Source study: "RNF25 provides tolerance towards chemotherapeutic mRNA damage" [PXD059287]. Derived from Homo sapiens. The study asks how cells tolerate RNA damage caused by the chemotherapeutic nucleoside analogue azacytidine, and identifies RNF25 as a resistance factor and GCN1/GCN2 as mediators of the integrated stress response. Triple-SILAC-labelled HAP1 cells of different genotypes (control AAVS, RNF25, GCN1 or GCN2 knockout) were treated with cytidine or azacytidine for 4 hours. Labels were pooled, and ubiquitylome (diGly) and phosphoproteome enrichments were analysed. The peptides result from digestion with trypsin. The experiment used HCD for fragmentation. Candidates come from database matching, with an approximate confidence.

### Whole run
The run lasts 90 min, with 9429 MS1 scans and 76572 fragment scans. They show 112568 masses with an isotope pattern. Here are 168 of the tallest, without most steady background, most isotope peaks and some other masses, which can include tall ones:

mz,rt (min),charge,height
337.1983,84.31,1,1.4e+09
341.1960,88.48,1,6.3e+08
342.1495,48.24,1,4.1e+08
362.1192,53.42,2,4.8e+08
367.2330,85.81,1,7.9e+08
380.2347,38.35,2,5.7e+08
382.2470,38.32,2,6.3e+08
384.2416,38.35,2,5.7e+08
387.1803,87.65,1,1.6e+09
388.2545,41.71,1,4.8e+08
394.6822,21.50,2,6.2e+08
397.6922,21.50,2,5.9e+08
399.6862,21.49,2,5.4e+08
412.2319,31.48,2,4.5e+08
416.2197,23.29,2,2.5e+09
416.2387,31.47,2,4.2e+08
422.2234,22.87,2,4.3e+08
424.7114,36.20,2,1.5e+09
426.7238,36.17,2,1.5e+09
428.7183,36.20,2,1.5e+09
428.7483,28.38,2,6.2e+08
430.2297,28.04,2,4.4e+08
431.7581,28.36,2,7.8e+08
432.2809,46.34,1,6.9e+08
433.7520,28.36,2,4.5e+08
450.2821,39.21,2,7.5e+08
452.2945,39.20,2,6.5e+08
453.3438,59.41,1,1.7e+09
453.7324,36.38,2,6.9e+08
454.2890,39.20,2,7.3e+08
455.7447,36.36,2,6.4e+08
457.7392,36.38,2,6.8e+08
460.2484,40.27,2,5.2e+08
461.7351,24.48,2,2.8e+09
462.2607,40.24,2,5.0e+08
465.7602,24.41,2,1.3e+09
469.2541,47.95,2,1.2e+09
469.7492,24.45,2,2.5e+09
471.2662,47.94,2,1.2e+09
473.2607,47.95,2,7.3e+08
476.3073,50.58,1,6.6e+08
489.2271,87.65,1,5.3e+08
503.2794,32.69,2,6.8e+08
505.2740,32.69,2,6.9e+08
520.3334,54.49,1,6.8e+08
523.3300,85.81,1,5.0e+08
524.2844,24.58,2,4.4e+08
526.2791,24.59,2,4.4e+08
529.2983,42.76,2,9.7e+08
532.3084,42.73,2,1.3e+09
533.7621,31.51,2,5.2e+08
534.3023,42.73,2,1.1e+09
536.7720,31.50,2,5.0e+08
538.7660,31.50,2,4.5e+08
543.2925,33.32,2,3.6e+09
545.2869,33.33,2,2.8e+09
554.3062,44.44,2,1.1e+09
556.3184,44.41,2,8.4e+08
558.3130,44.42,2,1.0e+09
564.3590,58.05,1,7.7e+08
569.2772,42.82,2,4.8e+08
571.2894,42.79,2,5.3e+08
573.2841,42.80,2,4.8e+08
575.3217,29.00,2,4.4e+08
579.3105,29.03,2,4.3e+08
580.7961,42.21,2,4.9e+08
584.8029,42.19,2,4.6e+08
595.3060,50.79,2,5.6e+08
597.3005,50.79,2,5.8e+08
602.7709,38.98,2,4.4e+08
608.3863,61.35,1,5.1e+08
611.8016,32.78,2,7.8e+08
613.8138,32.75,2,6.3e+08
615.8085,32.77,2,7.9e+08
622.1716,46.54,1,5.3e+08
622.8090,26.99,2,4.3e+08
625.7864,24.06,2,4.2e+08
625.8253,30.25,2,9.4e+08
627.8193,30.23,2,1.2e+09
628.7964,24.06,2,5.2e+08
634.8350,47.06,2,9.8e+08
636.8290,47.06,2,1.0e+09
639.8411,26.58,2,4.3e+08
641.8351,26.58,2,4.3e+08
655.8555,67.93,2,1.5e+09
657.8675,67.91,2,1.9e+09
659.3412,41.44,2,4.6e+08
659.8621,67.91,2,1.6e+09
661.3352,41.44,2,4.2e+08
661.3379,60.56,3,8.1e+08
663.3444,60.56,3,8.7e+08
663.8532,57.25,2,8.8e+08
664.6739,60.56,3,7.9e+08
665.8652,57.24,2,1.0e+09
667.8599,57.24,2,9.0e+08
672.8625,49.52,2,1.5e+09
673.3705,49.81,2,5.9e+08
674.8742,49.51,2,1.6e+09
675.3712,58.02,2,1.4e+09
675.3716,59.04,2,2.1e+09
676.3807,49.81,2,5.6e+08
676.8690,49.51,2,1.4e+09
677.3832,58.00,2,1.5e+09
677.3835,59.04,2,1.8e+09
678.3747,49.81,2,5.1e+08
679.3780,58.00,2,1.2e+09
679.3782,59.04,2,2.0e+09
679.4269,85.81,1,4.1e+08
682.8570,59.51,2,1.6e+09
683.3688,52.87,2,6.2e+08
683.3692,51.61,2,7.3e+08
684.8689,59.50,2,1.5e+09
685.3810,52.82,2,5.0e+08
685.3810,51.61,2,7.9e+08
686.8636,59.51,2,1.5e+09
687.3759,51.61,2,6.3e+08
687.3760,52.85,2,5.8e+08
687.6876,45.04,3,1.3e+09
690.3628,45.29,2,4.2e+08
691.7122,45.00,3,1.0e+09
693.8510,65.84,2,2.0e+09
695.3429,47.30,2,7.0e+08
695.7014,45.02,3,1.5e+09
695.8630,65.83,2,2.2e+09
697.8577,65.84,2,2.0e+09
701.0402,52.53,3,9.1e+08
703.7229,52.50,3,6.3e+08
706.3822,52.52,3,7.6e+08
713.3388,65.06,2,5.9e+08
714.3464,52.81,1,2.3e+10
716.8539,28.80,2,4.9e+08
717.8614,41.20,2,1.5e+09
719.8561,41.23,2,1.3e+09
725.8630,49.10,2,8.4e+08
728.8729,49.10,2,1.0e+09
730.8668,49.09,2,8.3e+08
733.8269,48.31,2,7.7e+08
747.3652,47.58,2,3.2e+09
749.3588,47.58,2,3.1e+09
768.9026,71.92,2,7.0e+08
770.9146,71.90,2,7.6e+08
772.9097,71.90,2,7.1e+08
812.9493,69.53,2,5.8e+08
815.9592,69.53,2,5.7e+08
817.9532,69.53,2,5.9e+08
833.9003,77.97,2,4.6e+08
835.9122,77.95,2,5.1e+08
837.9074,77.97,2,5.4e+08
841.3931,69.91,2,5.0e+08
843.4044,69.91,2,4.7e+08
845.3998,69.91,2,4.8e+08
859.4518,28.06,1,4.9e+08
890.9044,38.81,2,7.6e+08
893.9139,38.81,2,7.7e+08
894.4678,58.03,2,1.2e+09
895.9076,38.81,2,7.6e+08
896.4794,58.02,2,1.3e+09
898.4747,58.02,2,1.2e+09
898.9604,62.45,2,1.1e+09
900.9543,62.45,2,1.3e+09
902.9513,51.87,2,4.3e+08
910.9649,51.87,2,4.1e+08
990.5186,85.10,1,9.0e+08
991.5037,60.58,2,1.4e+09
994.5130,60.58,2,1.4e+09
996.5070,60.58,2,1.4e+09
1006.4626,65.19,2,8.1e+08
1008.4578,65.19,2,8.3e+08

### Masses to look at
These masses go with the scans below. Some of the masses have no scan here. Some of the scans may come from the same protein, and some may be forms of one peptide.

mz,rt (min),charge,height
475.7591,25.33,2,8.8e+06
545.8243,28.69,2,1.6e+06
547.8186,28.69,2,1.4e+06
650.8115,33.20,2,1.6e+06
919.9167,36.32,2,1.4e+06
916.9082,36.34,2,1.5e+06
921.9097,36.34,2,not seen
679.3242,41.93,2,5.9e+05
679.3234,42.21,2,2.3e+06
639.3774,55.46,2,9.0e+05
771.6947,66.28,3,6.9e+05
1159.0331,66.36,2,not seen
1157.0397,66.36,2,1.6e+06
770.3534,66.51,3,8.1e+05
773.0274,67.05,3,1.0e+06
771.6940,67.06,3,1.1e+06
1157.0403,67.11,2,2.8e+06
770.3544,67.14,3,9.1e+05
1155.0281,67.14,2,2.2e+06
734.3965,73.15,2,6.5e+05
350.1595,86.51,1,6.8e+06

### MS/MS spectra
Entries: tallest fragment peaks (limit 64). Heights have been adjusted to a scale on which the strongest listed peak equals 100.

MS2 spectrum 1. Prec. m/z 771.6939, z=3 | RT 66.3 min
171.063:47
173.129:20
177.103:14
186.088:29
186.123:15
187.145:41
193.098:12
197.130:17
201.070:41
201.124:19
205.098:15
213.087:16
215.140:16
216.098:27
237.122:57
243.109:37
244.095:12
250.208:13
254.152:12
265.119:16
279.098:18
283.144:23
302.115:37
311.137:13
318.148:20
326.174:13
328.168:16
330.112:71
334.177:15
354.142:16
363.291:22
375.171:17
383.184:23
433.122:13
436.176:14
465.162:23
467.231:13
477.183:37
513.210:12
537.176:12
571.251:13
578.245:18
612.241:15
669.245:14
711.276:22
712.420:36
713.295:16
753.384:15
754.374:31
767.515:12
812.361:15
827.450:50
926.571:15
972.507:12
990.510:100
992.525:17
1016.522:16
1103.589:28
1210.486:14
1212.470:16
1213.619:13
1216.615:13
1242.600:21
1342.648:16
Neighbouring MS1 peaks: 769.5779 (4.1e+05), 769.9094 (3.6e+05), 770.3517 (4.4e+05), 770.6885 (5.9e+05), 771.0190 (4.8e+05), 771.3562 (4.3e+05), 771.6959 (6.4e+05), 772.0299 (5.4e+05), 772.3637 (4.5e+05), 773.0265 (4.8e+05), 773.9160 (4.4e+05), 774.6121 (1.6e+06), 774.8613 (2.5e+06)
Suggested sequence: TC[+125.0477]FYAEQGGQIYDEGYLVK[+4.0251]
Confidence: 90%
Competing matches: -
Matched peaks: 243.109: QGG internal; 250.208: y2; 302.115: a2; 330.112: b2; 334.177: GYL internal; 363.291: y3; 465.162: YDEG internal; 477.183: b3; 711.276: b5; 712.420: y6; 827.450: y7; 972.507: y8-18; 990.510: y8; 1103.589: y9; 1210.486: b10; 1213.619: y10-18

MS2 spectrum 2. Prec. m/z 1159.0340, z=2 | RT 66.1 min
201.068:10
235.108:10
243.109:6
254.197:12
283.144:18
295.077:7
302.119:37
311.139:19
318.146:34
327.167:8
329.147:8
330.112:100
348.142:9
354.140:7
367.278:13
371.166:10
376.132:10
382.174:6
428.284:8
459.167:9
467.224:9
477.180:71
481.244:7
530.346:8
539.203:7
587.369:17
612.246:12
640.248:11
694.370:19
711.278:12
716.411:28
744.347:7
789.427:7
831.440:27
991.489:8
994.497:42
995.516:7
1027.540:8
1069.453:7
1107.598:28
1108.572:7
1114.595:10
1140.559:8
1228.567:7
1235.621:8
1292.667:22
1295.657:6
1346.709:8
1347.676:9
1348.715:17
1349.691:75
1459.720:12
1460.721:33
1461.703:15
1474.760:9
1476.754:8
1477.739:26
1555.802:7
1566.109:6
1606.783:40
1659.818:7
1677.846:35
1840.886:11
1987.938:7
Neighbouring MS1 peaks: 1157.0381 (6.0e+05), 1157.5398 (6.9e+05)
Against scan 1, the neutral mass is about 3.99 Da heavier. Recurring here: that scan's b2, b3 and b5. Shifted by that mass: scan 1's y2 to 254.197, y3 to 367.278, y6 to 716.411, y7 to 831.440, y8 to 994.497.
Suggested sequence: TC[+125.0477]FYAEQGGQIYDEGYLVK[+8.0142]
Confidence: 90%
Competing matches: -
Matched peaks: 235.108: YA internal; 243.109: QGG internal; 254.197: y2; 283.144: FY-28 internal; 302.119: a2; 311.139: FY internal; 329.147: AEQ internal; 330.112: b2; 367.278: y3; 371.166: QGGQ internal; 376.132: C[+125.0477]F internal; 382.174: FYA internal; 459.167: b3-18; 477.180: b3; 530.346: y4; 587.369: y5; 612.246: a4; 640.248: b4; 711.278: b5; 716.411: y6; 831.440: y7; 994.497: y8; 1107.598: y9; 1235.621: y10; 1292.667: y11; 1349.691: y12; 1459.720: y13-18; 1460.721: y13-17; 1477.739: y13; 1606.783: y14; 1659.818: y15-18; 1677.846: y15; 1840.886: y16; 1987.938: y17

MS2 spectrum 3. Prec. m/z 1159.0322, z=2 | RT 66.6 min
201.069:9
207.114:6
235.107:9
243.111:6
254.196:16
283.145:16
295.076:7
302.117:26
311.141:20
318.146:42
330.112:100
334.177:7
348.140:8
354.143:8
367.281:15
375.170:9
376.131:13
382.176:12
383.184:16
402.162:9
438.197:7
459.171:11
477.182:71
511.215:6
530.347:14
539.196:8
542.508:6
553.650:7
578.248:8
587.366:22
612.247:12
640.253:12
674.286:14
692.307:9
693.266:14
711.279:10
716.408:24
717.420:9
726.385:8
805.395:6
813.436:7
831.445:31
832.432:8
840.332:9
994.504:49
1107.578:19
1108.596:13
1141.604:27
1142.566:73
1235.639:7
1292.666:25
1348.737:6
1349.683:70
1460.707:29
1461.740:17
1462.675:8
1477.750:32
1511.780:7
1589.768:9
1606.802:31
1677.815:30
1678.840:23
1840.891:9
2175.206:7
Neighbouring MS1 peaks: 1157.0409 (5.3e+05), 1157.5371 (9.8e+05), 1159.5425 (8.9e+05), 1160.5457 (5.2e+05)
The same precursor as scan 2 and at about the same time. The peaks in common include that scan's y9, y10, y11, y12, y13, y14, y15 and y16.
Suggested sequence: TC[+125.0477]FYAEQGGQIYDEGYLVK[+8.0142]
Confidence: 90%
Competing matches: -
Matched peaks: 207.114: YA-28 internal; 235.107: YA internal; 243.111: QGG internal; 254.196: y2; 283.145: FY-28 internal; 302.117: a2; 311.141: FY internal; 330.112: b2; 334.177: GYL internal; 348.140: C[+125.0477]F-28 internal; 367.281: y3; 376.131: C[+125.0477]F internal; 382.176: FYA internal; 459.171: b3-18; 477.182: b3; 530.347: y4; 539.196: C[+125.0477]FY internal; 587.366: y5; 612.247: a4; 640.253: b4; 693.266: b5-18; 711.279: b5; 716.408: y6; 813.436: y7-18; 831.445: y7; 840.332: b6; 994.504: y8; 1107.578: y9; 1235.639: y10; 1292.666: y11; 1349.683: y12; 1460.707: y13-17; 1477.750: y13; 1589.768: y14-17; 1606.802: y14; 1677.815: y15; 1840.891: y16

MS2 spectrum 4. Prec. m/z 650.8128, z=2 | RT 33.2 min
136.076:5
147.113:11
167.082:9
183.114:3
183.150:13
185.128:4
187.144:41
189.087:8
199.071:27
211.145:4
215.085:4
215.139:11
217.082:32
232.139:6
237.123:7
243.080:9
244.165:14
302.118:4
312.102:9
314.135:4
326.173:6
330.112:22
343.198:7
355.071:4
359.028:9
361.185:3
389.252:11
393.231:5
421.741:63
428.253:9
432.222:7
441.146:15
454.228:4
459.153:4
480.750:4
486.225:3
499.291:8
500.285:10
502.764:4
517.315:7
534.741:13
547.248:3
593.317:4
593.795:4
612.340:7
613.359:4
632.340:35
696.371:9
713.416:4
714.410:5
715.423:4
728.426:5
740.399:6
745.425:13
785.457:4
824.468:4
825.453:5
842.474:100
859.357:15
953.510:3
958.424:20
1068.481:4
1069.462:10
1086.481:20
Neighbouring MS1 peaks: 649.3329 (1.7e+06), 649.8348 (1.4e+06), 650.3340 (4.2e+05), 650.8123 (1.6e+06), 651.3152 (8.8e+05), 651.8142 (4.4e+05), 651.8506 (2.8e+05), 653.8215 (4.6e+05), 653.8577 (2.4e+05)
Suggested sequence: (-17.03)-QMSEPLDQK(+114.04)K
Confidence: 98%
Competing matches: -
Matched peaks: 147.113: y1; 183.150: PL-28 internal; 189.087: SE-28 internal; 199.071: SE-18 internal; 211.145: PL internal; 215.085: a2; 217.082: SE internal; 243.080: b2; 302.118: a3; 312.102: b3-18; 314.135: SEP internal; 326.173: PLD internal; 330.112: b3; 389.252: y2; 421.741: y6^2; 441.146: b4-18; 454.228: PLDQ internal; 459.153: b4; 500.285: y3-17; 517.315: y3; 632.340: y4; 696.371: PLDQK(+114.04) internal; 745.425: y5; 824.468: y6-18; 825.453: y6-17; 842.474: y6; 953.510: y7-18

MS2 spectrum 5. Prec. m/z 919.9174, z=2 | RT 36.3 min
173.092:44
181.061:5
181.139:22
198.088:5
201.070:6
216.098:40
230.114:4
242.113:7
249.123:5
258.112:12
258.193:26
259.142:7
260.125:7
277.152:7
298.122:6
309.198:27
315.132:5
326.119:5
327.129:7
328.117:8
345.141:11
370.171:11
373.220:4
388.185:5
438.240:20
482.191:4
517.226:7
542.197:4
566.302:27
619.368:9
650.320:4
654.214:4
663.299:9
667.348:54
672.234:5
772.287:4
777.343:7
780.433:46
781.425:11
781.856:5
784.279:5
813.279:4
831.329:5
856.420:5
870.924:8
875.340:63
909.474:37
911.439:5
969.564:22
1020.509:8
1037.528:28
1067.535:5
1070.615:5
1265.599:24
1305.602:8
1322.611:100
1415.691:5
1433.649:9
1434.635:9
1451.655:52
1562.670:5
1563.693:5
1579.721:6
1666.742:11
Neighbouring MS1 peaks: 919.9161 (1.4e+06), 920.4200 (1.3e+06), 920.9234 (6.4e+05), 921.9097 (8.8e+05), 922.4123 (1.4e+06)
Suggested sequence: TASQEGC[+125.0477]QELTQEQR[+6.0201]
Confidence: 90%
Competing matches: -
Matched peaks: 173.092: b2; 181.139: y1; 198.088: SQ-18 internal; 216.098: SQ internal; 230.114: TQ internal; 242.113: b3-18; 260.125: b3; 309.198: y2; 315.132: QEG internal; 327.129: SQE-18 internal; 345.141: SQE internal; 370.171: b4-18; 388.185: b4; 438.240: y3; 517.226: b5; 566.302: y4; 650.320: y5-17; 667.348: y5; 780.433: y6; 909.474: y7; 1020.509: y8-17; 1037.528: y8; 1265.599: y9; 1322.611: y10; 1433.649: y11-18; 1434.635: y11-17; 1451.655: y11; 1579.721: y12; 1666.742: y13

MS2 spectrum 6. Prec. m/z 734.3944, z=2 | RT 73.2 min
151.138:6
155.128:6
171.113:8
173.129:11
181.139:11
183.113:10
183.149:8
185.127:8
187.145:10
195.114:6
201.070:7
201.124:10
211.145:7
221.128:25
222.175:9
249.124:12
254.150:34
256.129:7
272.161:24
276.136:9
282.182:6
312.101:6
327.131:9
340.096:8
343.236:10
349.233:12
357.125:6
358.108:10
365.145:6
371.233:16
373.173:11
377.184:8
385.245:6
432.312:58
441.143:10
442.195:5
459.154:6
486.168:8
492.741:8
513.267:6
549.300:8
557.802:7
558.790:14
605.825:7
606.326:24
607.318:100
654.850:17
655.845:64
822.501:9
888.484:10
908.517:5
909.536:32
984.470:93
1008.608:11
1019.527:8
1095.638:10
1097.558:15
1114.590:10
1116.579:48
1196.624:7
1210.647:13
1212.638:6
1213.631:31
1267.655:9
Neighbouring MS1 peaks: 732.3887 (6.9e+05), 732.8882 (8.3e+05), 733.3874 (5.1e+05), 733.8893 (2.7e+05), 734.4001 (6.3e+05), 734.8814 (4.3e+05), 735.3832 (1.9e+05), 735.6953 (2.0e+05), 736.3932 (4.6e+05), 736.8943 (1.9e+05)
Suggested sequence: VTAVIPC[+125.0477]FPYAR[+6.0201]
Confidence: 70%
Competing matches: -
Matched peaks: 173.129: a2; 181.139: y1; 183.113: b2-18; 201.124: b2; 254.150: b3-18; 272.161: b3; 343.236: a4; 371.233: b4; 385.245: TAVI internal; 492.741: y7^2; 984.470: y7; 1097.558: y8; 1196.624: y9; 1267.655: y10

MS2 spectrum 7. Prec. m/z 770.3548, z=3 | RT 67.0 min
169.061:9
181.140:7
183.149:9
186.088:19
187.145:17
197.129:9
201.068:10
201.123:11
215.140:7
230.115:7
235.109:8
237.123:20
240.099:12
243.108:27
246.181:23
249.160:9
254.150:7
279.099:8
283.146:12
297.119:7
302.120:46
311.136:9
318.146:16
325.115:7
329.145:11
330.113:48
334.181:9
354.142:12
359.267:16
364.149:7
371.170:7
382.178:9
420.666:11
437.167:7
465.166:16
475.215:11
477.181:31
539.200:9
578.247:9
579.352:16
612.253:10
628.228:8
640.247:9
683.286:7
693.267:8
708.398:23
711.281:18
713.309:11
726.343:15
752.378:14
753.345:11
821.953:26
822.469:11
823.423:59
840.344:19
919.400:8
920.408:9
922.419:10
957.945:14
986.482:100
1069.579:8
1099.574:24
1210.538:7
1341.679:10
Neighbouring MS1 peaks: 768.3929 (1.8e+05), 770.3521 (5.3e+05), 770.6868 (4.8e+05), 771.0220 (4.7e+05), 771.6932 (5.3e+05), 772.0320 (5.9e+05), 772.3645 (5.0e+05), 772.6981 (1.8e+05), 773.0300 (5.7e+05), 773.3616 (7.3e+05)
Compared with scan 1, this peptide measures about 4.02 Da lighter. Shared peaks include that scan's b2, b3 and b5. Shifted by that mass: scan 1's y3 to 359.267, y6 to 708.398, y7 to 823.423, y8 to 986.482, y9 to 1099.574.
Suggested sequence: TC[+125.0477]FYAEQGGQIYDEGYLVK
Confidence: 90%
Competing matches: -
Matched peaks: 186.088: QG internal; 235.109: YA internal; 243.108: QGG internal; 246.181: y2; 279.099: YD internal; 302.120: a2; 311.136: AEQ-18 internal; 329.145: AEQ internal; 330.113: b2; 359.267: y3; 364.149: YAE internal; 371.170: QGGQ internal; 382.178: FYA internal; 465.166: YDEG internal; 477.181: b3; 539.200: C[+125.0477]FY internal; 579.352: y5; 612.253: a4; 640.247: b4; 683.286: a5; 693.267: b5-18; 708.398: y6; 711.281: b5; 823.423: y7; 986.482: y8; 1099.574: y9; 1341.679: y12

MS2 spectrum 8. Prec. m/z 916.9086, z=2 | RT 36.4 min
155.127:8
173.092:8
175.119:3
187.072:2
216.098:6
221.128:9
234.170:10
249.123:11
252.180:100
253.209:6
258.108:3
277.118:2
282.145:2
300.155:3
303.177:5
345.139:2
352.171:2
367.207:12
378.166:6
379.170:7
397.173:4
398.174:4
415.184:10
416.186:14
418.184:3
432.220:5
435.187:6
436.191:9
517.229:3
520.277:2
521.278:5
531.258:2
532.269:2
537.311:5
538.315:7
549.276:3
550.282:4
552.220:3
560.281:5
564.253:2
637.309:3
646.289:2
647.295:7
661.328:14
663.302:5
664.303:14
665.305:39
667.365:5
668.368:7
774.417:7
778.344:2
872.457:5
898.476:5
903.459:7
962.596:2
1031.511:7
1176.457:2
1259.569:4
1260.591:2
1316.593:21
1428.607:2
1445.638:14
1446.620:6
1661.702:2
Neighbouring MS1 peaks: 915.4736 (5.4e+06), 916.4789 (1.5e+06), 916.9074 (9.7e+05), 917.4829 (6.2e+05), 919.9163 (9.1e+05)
Relative to scan 5, this peptide measures about 6.02 Da lighter. Shared peaks include that scan's b2 and b5. Shifted by that mass: scan 5's y1 to 175.119, y2 to 303.177, y3 to 432.220, y4 to 560.281, y5 to 661.328.
Suggested sequence: TASQEGC[+125.0477]QELTQEQR
Confidence: 90%
Competing matches: -
Matched peaks: 173.092: b2; 175.119: y1; 303.177: y2; 345.139: SQE internal; 432.220: y3; 517.229: b5; 560.281: y4; 661.328: y5; 774.417: y6; 778.344: y12-18^2; 903.459: y7; 1031.511: y8; 1259.569: y9; 1316.593: y10; 1428.607: y11-17; 1445.638: y11

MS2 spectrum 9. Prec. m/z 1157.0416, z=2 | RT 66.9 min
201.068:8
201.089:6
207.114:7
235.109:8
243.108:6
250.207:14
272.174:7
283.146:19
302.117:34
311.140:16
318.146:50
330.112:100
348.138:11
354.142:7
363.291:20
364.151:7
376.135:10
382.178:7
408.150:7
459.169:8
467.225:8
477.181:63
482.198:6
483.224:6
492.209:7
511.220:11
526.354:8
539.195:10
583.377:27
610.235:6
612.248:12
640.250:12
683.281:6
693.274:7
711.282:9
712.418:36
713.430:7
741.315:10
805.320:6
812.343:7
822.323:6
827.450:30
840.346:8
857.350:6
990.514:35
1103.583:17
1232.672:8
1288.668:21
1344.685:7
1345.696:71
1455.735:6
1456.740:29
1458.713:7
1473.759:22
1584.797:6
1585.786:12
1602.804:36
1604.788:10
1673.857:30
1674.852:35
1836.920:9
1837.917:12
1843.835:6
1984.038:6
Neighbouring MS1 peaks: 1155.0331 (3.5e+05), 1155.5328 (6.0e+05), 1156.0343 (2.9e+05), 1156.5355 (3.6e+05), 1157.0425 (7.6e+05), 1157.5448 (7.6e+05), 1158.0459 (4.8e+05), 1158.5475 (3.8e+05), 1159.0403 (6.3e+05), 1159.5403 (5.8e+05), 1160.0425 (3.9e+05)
The same neutral mass as scan 1, at another charge. Shared peaks include scan 1's b3, b5, y2, y3, y6, y7, y8 and y9.
Suggested sequence: TC[+125.0477]FYAEQGGQIYDEGYLVK[+4.0251]
Confidence: 90%
Competing matches: -
Matched peaks: 201.089: AE internal; 207.114: YA-28 internal; 235.109: YA internal; 243.108: QGG internal; 250.207: y2; 283.146: FY-28 internal; 302.117: a2; 311.140: FY internal; 330.112: b2; 348.138: C[+125.0477]F-28 internal; 363.291: y3; 364.151: YAE internal; 376.135: C[+125.0477]F internal; 382.178: FYA internal; 459.169: b3-18; 477.181: b3; 492.209: YAEQ internal; 511.220: FYAE internal; 526.354: y4; 539.195: C[+125.0477]FY internal; 583.377: y5; 610.235: C[+125.0477]FYA internal; 612.248: a4; 640.250: b4; 693.274: b5-18; 711.282: b5; 712.418: y6; 822.323: b6-18; 827.450: y7; 990.514: y8; 1103.583: y9; 1288.668: y11; 1345.696: y12; 1455.735: y13-18; 1456.740: y13-17; 1473.759: y13; 1584.797: y14-18; 1585.786: y14-17; 1602.804: y14; 1673.857: y15; 1674.852: y15 iso1; 1836.920: y16; 1837.917: y16 iso1

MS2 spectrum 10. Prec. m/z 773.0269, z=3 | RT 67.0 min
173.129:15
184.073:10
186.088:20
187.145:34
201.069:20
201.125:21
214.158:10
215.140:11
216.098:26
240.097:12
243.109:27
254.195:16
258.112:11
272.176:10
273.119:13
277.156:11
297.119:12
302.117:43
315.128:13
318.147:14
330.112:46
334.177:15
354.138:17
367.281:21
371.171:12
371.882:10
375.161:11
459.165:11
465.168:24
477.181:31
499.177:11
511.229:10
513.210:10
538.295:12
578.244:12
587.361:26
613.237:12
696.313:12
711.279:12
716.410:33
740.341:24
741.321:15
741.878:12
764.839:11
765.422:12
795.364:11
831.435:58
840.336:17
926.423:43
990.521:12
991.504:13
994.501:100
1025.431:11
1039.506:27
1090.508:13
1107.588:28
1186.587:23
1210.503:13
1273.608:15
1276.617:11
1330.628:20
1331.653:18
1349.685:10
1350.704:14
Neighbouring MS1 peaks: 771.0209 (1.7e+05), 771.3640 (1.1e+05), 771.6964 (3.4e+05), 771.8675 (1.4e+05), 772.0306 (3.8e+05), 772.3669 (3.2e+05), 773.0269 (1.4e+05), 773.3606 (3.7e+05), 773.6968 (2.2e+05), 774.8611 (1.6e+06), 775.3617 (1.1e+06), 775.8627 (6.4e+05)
Same neutral mass as scan 2, in a different charge state. The peaks in common include scan 2's y2, y3, y5, y6, y7, y8, y9 and y12.
Suggested sequence: TC[+125.0477]FYAEQGGQIYDEGYLVK[+8.0142]
Confidence: 90%
Competing matches: -
Matched peaks: 243.109: QGG internal; 254.195: y2; 297.119: EQG-18 internal; 302.117: a2; 315.128: EQG internal; 330.112: b2; 334.177: GYL internal; 367.281: y3; 371.171: QGGQ internal; 459.165: b3-18; 477.181: b3; 587.361: y5; 711.279: b5; 716.410: y6; 831.435: y7; 840.336: b6; 994.501: y8; 1107.588: y9; 1210.503: b10; 1331.653: y12-18; 1349.685: y12

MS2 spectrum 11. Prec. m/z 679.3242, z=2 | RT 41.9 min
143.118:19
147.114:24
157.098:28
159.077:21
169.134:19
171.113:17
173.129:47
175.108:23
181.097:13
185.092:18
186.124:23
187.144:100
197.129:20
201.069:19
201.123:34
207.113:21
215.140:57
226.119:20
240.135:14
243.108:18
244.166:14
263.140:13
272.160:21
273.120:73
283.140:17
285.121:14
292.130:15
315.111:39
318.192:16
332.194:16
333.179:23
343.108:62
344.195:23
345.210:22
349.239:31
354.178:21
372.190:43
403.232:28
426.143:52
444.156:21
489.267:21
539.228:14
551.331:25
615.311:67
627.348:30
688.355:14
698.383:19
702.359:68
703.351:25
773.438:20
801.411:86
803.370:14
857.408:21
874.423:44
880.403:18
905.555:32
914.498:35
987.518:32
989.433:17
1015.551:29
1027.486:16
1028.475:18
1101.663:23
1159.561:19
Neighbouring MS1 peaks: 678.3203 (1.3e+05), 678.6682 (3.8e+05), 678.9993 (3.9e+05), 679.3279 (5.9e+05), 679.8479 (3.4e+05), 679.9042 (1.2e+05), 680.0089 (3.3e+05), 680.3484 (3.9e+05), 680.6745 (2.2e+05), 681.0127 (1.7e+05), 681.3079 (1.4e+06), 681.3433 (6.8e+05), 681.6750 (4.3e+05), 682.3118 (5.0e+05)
Suggested sequence: NC[+125.0477]TIVSPDAGGAK
Confidence: 90%
Competing matches: -
Matched peaks: 147.114: y1; 201.123: y2-17; 315.111: a2; 332.194: y4; 343.108: b2; 403.232: y5; 426.143: b3-18; 444.156: b3; 539.228: b4-18; 615.311: y7; 801.411: y9; 914.498: y10; 1015.551: y11

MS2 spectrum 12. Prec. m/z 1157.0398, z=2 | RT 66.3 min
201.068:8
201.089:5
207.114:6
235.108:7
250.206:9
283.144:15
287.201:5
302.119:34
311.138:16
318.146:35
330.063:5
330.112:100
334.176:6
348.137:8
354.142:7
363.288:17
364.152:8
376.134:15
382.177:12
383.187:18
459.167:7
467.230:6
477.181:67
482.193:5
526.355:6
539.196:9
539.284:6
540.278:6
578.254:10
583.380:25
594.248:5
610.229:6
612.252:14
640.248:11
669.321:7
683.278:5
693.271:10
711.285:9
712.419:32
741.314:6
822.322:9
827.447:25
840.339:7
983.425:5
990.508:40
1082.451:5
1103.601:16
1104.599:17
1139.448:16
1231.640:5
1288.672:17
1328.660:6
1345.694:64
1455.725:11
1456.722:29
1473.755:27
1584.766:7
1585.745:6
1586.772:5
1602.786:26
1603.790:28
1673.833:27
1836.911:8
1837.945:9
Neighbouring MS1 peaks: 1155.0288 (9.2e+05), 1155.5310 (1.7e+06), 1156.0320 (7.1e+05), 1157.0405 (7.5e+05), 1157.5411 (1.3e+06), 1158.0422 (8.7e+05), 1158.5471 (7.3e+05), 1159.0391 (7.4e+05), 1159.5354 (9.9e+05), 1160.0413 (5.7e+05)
Same precursor as scan 9. Shared peaks include that scan's y8, y9, y11, y12, y13, y14, y15 and y16.
Suggested sequence: TC[+125.0477]FYAEQGGQIYDEGYLVK[+4.0251]
Confidence: 90%
Competing matches: -
Matched peaks: 201.089: AE internal; 207.114: YA-28 internal; 235.108: YA internal; 250.206: y2; 283.144: FY-28 internal; 302.119: a2; 311.138: FY internal; 330.112: b2; 334.176: GYL internal; 348.137: C[+125.0477]F-28 internal; 363.288: y3; 364.152: YAE internal; 376.134: C[+125.0477]F internal; 382.177: FYA internal; 459.167: b3-18; 477.181: b3; 526.355: y4; 539.196: C[+125.0477]FY internal; 583.380: y5; 610.229: C[+125.0477]FYA internal; 612.252: a4; 640.248: b4; 693.271: b5-18; 711.285: b5; 712.419: y6; 822.322: b6-18; 827.447: y7; 990.508: y8; 1103.601: y9; 1104.599: y9 iso1; 1288.672: y11; 1328.660: y12-17; 1345.694: y12; 1456.722: y13-17; 1473.755: y13; 1602.786: y14; 1603.790: y14 iso1; 1673.833: y15; 1836.911: y16

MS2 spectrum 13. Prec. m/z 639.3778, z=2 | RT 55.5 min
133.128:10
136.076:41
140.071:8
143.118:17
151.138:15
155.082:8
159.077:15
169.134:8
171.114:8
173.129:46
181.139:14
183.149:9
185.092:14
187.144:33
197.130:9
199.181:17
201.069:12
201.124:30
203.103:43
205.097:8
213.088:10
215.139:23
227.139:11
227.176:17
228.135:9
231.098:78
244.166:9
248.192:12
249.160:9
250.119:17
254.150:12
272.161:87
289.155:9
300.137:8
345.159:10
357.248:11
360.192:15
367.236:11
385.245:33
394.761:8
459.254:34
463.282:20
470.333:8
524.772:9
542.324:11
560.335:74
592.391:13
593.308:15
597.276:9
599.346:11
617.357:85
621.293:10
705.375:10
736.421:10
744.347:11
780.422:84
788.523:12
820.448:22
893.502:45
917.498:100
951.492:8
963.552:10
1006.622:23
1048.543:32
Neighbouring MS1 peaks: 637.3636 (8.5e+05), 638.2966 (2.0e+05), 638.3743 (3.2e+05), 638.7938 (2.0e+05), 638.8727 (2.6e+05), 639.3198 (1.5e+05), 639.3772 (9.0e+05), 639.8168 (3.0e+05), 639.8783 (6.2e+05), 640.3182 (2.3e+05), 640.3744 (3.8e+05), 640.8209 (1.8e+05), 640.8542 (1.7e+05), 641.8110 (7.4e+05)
Suggested sequence: TGILLYGPPGTGK(+4.03)
Confidence: 99%
Competing matches: -
Matched peaks: 133.128: y1-18; 136.076: Y immonium; 151.138: y1; 159.077: b2; 244.166: a3; 254.150: b3-18; 272.161: b3; 357.248: a4; 367.236: b4-18; 385.245: b4; 463.282: y5; 542.324: y6-18; 560.335: y6; 599.346: y7-18; 617.357: y7; 780.422: y8; 893.502: y9

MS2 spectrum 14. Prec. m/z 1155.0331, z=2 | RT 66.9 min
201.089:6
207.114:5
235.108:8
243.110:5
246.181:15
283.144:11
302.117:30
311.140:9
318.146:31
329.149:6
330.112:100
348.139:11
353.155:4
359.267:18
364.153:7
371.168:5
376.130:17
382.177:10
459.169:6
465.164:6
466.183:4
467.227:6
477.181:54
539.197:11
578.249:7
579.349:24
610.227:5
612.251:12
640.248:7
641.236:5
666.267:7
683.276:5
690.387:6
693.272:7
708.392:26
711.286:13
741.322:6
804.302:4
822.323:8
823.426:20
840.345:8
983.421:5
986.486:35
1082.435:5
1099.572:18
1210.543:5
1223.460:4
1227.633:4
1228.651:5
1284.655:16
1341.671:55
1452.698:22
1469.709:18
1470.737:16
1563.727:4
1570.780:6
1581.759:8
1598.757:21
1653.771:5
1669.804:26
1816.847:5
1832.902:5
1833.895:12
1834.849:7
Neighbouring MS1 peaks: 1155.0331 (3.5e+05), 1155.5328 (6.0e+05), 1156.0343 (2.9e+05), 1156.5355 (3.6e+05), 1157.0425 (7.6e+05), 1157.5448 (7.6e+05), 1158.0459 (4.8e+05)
Same neutral mass as scan 7, at another charge and at about the same time. The peaks in common include scan 7's y2, y3, y5, y6, y7, y8, y9 and y12.
Suggested sequence: TC[+125.0477]FYAEQGGQIYDEGYLVK
Confidence: 90%
Competing matches: -
Matched peaks: 201.089: AE internal; 207.114: YA-28 internal; 235.108: YA internal; 243.110: QGG internal; 246.181: y2; 283.144: FY-28 internal; 302.117: a2; 311.140: FY internal; 329.149: AEQ internal; 330.112: b2; 359.267: y3; 364.153: YAE internal; 371.168: QGGQ internal; 382.177: FYA internal; 459.169: b3-18; 465.164: YDEG internal; 477.181: b3; 539.197: C[+125.0477]FY internal; 579.349: y5; 612.251: a4; 640.248: b4; 690.387: y6-18; 693.272: b5-18; 708.392: y6; 711.286: b5; 822.323: b6-18; 823.426: y7; 986.486: y8; 1082.435: b9; 1099.572: y9; 1227.633: y10; 1284.655: y11; 1341.671: y12; 1452.698: y13-17; 1469.709: y13; 1581.759: y14-17; 1598.757: y14; 1669.804: y15; 1832.902: y16

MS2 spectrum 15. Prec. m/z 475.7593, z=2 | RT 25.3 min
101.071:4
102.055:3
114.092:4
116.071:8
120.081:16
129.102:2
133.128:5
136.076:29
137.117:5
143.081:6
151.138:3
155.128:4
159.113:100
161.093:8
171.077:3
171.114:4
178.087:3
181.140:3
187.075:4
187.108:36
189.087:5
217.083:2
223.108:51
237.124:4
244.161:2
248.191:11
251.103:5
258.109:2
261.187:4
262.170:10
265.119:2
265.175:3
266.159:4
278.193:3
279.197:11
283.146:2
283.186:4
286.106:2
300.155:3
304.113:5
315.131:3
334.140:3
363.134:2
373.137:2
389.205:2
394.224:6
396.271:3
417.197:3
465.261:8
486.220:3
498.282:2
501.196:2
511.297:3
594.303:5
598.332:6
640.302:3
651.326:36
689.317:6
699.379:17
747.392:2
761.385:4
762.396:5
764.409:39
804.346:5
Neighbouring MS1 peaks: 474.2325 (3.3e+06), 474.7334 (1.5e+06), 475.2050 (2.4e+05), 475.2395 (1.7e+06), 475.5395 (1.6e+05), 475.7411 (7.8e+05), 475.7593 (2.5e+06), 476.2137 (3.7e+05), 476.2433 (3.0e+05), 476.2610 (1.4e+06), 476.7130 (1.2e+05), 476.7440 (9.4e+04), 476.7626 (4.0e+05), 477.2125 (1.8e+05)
Suggested sequence: SVLGEADQK(+4.03)
Confidence: 99%
Competing matches: -
Matched peaks: 101.071: Q immonium; 102.055: E immonium; 133.128: y1-18; 151.138: y1; 159.113: a2; 171.114: LG internal; 187.108: b2; 258.109: GEA internal; 261.187: y2-18; 262.170: y2-17; 279.197: y2; 300.155: LGE internal; 315.131: ADQ internal; 373.137: GEAD internal; 394.224: y3; 465.261: y4; 594.303: y5; 651.326: y6; 764.409: y7

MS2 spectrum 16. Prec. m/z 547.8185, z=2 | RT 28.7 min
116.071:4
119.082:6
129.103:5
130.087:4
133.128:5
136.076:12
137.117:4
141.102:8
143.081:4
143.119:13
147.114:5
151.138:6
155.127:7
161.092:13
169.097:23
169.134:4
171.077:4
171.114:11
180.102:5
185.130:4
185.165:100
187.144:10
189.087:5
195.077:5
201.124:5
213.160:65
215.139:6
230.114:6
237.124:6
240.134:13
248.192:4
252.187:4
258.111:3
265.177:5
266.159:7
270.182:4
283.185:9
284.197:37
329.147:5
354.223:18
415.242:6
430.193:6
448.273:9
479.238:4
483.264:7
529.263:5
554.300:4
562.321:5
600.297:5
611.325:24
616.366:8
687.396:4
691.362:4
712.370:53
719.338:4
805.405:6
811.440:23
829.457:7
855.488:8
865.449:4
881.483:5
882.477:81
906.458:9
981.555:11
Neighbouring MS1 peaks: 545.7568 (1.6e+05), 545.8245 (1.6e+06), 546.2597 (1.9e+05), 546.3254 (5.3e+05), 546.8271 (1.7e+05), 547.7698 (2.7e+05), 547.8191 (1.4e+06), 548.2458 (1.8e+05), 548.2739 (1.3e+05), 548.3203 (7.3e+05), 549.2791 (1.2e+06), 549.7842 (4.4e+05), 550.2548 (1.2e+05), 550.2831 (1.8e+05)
Suggested sequence: IVAVTGAEAQK(+8.01)
Confidence: 99%
Competing matches: -
Matched peaks: 137.117: y1-18; 143.119: VA-28 internal; 155.127: y1; 171.114: VA internal; 185.165: a2; 201.124: VT internal; 213.160: b2; 230.114: TGA internal; 258.111: GAE internal; 265.177: y2-18; 266.159: y2-17; 270.182: VAV internal; 283.185: y2; 284.197: b3; 329.147: EAQ internal; 354.223: y3; 483.264: y4; 554.300: y5; 611.325: y6; 712.370: y7; 811.440: y8; 865.449: y9-17; 882.477: y9; 981.555: y10

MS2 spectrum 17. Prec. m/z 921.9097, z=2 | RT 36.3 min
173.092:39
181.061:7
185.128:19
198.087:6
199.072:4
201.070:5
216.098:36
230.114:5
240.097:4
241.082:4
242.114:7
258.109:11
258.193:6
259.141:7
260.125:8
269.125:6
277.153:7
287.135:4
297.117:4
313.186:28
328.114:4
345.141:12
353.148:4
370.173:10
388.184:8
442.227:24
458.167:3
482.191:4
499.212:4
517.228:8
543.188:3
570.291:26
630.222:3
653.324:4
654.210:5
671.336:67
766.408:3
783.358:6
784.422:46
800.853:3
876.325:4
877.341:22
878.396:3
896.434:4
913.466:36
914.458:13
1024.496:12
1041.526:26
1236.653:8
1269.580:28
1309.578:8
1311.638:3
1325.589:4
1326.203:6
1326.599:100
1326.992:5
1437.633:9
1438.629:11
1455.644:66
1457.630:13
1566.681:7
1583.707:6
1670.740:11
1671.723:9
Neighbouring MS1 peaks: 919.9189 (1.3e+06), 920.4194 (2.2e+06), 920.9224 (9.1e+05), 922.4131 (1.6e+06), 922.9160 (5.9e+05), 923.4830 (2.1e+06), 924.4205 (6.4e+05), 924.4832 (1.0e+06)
Relative to scan 8, this peptide measures about 10.00 Da heavier. Shared peaks include scan 8's b2 and b5. Moved by the same mass: scan 8's y2 to 313.186, y3 to 442.227, y4 to 570.291, y5 to 671.336, y6 to 784.422.
Suggested sequence: TASQEGC[+125.0477]QELTQEQR[+10.0083]
Confidence: 90%
Competing matches: -
Matched peaks: 173.092: b2; 185.128: y1; 198.087: SQ-18 internal; 216.098: SQ internal; 230.114: TQ internal; 240.097: QE-18 internal; 242.114: b3-18; 258.109: QE internal; 260.125: b3; 269.125: ASQ-18 internal; 287.135: ASQ internal; 313.186: y2; 345.141: SQE internal; 370.173: b4-18; 388.184: b4; 442.227: y3; 499.212: b5-18; 517.228: b5; 543.188: QEGC[+125.0477] internal; 570.291: y4; 653.324: y5-18; 671.336: y5; 766.408: y6-18; 783.358: y12-18^2; 784.422: y6; 896.434: y7-17; 913.466: y7; 1024.496: y8-17; 1041.526: y8; 1269.580: y9; 1309.578: y10-17; 1326.599: y10; 1437.633: y11-18; 1438.629: y11-17; 1455.644: y11; 1566.681: y12-17; 1583.707: y12; 1670.740: y13

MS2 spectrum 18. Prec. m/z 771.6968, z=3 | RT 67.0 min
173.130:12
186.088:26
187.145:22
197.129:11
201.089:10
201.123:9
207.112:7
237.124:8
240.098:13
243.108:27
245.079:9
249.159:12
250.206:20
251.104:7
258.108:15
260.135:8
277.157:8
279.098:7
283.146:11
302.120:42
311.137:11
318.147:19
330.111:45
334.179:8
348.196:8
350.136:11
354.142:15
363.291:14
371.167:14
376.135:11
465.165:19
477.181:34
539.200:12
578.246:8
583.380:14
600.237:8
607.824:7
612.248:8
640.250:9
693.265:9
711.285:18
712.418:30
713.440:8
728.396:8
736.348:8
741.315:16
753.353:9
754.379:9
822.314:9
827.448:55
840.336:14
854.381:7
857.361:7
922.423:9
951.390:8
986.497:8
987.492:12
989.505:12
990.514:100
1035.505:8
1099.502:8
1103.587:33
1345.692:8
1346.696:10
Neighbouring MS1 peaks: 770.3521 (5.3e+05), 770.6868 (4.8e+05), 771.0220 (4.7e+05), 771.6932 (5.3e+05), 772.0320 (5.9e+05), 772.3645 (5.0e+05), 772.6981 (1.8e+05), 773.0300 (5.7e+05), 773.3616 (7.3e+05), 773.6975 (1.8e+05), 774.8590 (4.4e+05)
The same neutral mass as scan 9, at another charge and at about the same time. Shared peaks include scan 9's y2, y3, y5, y6, y7, y8, y9 and y12.
Suggested sequence: TC[+125.0477]FYAEQGGQIYDEGYLVK[+4.0251]
Confidence: 90%
Competing matches: -
Matched peaks: 186.088: QG internal; 201.089: AE internal; 240.098: EQ-18 internal; 243.108: QGG internal; 245.079: DE internal; 249.159: IY-28 internal; 250.206: y2; 251.104: YD-28 internal; 258.108: EQ internal; 277.157: IY internal; 279.098: YD internal; 302.120: a2; 330.111: b2; 334.179: GYL internal; 348.196: y6-17^2; 350.136: EGY internal; 363.291: y3; 371.167: QGGQ internal; 376.135: C[+125.0477]F internal; 465.165: YDEG internal; 477.181: b3; 539.200: C[+125.0477]FY internal; 583.380: y5; 607.824: y10-17^2; 612.248: a4; 640.250: b4; 693.265: b5-18; 711.285: b5; 712.418: y6; 822.314: b6-18; 827.448: y7; 840.336: b6; 990.514: y8; 1103.587: y9; 1345.692: y12; 1346.696: y12 iso1

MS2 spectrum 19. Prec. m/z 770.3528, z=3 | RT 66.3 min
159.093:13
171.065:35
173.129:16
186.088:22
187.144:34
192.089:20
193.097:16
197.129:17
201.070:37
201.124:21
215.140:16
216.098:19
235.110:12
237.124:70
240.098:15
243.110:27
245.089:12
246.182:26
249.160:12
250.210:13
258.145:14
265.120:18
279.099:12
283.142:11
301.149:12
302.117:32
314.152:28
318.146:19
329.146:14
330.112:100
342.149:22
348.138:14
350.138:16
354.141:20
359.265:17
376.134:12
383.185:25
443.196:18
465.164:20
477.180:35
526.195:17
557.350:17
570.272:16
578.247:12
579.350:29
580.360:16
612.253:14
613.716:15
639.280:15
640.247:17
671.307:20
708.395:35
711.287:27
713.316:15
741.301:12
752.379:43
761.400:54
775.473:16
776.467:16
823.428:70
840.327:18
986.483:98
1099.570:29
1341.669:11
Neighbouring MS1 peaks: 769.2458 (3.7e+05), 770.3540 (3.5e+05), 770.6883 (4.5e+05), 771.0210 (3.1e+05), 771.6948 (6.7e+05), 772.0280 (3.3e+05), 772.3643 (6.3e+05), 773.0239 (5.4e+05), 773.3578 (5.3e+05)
Same precursor as scan 7. Recurring here: that scan's y2, y3, y5, y6, y7, y8, y9 and y12.
Suggested sequence: TC[+125.0477]FYAEQGGQIYDEGYLVK
Confidence: 90%
Competing matches: -
Matched peaks: 243.110: QGG internal; 246.182: y2; 302.117: a2; 329.146: AEQ internal; 330.112: b2; 350.138: EGY internal; 359.265: y3; 465.164: YDEG internal; 477.180: b3; 579.350: y5; 612.253: a4; 640.247: b4; 708.395: y6; 711.287: b5; 823.428: y7; 840.327: b6; 986.483: y8; 1099.570: y9; 1341.669: y12

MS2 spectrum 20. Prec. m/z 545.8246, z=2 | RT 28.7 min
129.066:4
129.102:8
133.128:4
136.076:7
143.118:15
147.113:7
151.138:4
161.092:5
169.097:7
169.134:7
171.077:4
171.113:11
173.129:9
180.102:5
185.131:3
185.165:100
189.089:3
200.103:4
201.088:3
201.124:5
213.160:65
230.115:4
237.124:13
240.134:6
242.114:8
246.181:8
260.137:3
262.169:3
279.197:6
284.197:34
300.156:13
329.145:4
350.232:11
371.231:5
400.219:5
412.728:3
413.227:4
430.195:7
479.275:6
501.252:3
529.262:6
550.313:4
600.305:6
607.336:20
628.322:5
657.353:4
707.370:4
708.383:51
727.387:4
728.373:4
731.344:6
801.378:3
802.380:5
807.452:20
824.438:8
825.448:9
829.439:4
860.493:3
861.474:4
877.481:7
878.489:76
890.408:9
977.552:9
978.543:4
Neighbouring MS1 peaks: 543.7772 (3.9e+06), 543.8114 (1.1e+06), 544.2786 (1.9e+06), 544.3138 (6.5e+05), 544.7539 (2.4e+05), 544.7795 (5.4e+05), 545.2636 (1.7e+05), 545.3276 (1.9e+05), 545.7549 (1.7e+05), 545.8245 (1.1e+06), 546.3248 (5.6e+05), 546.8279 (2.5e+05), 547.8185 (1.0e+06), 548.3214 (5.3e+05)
Against scan 16, the neutral mass is about 3.99 Da lighter. The peaks in common include scan 16's b2 and b3. Shifted by that mass: that scan's y1 to 151.138, y2 to 279.197, y3 to 350.232, y4 to 479.275, y5 to 550.313.
Suggested sequence: IVAVTGAEAQK(+4.03)
Confidence: 99%
Competing matches: -
Matched peaks: 129.066: GA internal; 133.128: y1-18; 143.118: VA-28 internal; 151.138: y1; 171.113: VA internal; 173.129: VT-28 internal; 185.165: a2; 200.103: AQ internal; 201.088: AE internal; 201.124: VT internal; 213.160: b2; 230.115: TGA internal; 262.169: y2-17; 279.197: y2; 284.197: b3; 329.145: EAQ internal; 350.232: y3; 371.231: VAVT internal; 479.275: y4; 550.313: y5; 607.336: y6; 708.383: y7; 807.452: y8; 878.489: y9; 977.552: y10

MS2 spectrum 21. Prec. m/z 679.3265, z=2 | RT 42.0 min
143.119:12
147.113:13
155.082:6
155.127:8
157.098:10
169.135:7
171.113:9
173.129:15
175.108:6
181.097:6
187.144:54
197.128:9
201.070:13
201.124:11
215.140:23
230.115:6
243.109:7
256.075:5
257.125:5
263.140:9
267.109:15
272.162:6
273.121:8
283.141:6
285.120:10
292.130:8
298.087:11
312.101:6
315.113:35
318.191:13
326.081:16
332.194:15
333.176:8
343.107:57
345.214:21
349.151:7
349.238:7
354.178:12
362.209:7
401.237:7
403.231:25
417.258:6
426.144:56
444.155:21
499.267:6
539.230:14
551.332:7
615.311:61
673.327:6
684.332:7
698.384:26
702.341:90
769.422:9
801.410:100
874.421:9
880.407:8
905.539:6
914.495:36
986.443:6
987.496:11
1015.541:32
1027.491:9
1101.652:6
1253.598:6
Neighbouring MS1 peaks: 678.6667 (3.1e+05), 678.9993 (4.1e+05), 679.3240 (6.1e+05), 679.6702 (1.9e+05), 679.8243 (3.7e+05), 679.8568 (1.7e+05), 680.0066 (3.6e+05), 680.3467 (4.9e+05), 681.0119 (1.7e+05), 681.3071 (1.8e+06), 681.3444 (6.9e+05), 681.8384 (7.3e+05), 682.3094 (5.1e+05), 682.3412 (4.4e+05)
Same precursor as scan 11 and at about the same time. Shared peaks include scan 11's b3, y1, y4, y5, y7, y9, y10 and y11.
Suggested sequence: NC[+125.0477]TIVSPDAGGAK
Confidence: 90%
Competing matches: -
Matched peaks: 147.113: y1; 187.144: TI-28 internal; 197.128: TI-18 internal; 201.124: y2-17; 215.140: TI internal; 257.125: AGGA internal; 315.113: a2; 326.081: b2-17; 332.194: y4; 343.107: b2; 401.237: TIVS internal; 403.231: y5; 426.144: b3-18; 444.155: b3; 499.267: y11-18^2; 539.230: b4-18; 615.311: y7; 684.332: y8-18; 702.341: y8; 801.410: y9; 914.495: y10; 1015.541: y11

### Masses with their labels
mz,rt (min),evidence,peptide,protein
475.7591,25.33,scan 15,SVLGEADQK(+4.03),AARS1
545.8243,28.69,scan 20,IVAVTGAEAQK(+4.03),AARS1
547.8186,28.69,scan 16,IVAVTGAEAQK(+8.01),AARS1
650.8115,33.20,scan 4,(-17.03)-QMSEPLDQK(+114.04)K,PEX1
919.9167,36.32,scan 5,TASQEGC[+125.0477]QELTQEQR[+6.0201],PEX1
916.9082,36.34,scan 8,TASQEGC[+125.0477]QELTQEQR,PEX1
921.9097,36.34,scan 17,TASQEGC[+125.0477]QELTQEQR[+10.0083],PEX1
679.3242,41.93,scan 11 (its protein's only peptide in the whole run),NC[+125.0477]TIVSPDAGGAK,PRPS1 (rests on one peptide)
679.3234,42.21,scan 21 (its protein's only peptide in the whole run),NC[+125.0477]TIVSPDAGGAK,PRPS1 (rests on one peptide)
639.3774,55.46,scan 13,TGILLYGPPGTGK(+4.03),PEX1
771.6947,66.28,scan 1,TC[+125.0477]FYAEQGGQIYDEGYLVK[+4.0251],AARS1
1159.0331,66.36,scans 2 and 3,TC[+125.0477]FYAEQGGQIYDEGYLVK[+8.0142],AARS1
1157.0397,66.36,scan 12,TC[+125.0477]FYAEQGGQIYDEGYLVK[+4.0251],AARS1
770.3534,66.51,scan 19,TC[+125.0477]FYAEQGGQIYDEGYLVK,AARS1
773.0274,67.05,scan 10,TC[+125.0477]FYAEQGGQIYDEGYLVK[+8.0142],AARS1
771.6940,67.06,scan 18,TC[+125.0477]FYAEQGGQIYDEGYLVK[+4.0251],AARS1
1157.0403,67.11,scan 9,TC[+125.0477]FYAEQGGQIYDEGYLVK[+4.0251],AARS1
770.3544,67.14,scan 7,TC[+125.0477]FYAEQGGQIYDEGYLVK,AARS1
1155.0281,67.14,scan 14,TC[+125.0477]FYAEQGGQIYDEGYLVK,AARS1
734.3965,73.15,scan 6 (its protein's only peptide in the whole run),VTAVIPC[+125.0477]FPYAR[+6.0201] (uncertain),"PRPS1 (or a close relative), if the peptide is right (rests on one peptide)"
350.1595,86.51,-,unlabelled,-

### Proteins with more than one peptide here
- Scans 1, 2, 3, 7, 9, 10, 12, 14, 15, 16, 18, 19 and 20: 3 peptides of Alanine--tRNA ligase, cytoplasmic (AARS1, P49588). These scans cover residues 532-550, 617-625 and 752-762 of its 968 residues.
- Scans 4, 5, 8, 13 and 17: 3 peptides of Peroxisomal ATPase PEX1 (PEX1, O43933). These scans cover residues 360-369, 875-887 and 1179-1193 of its 1283 residues.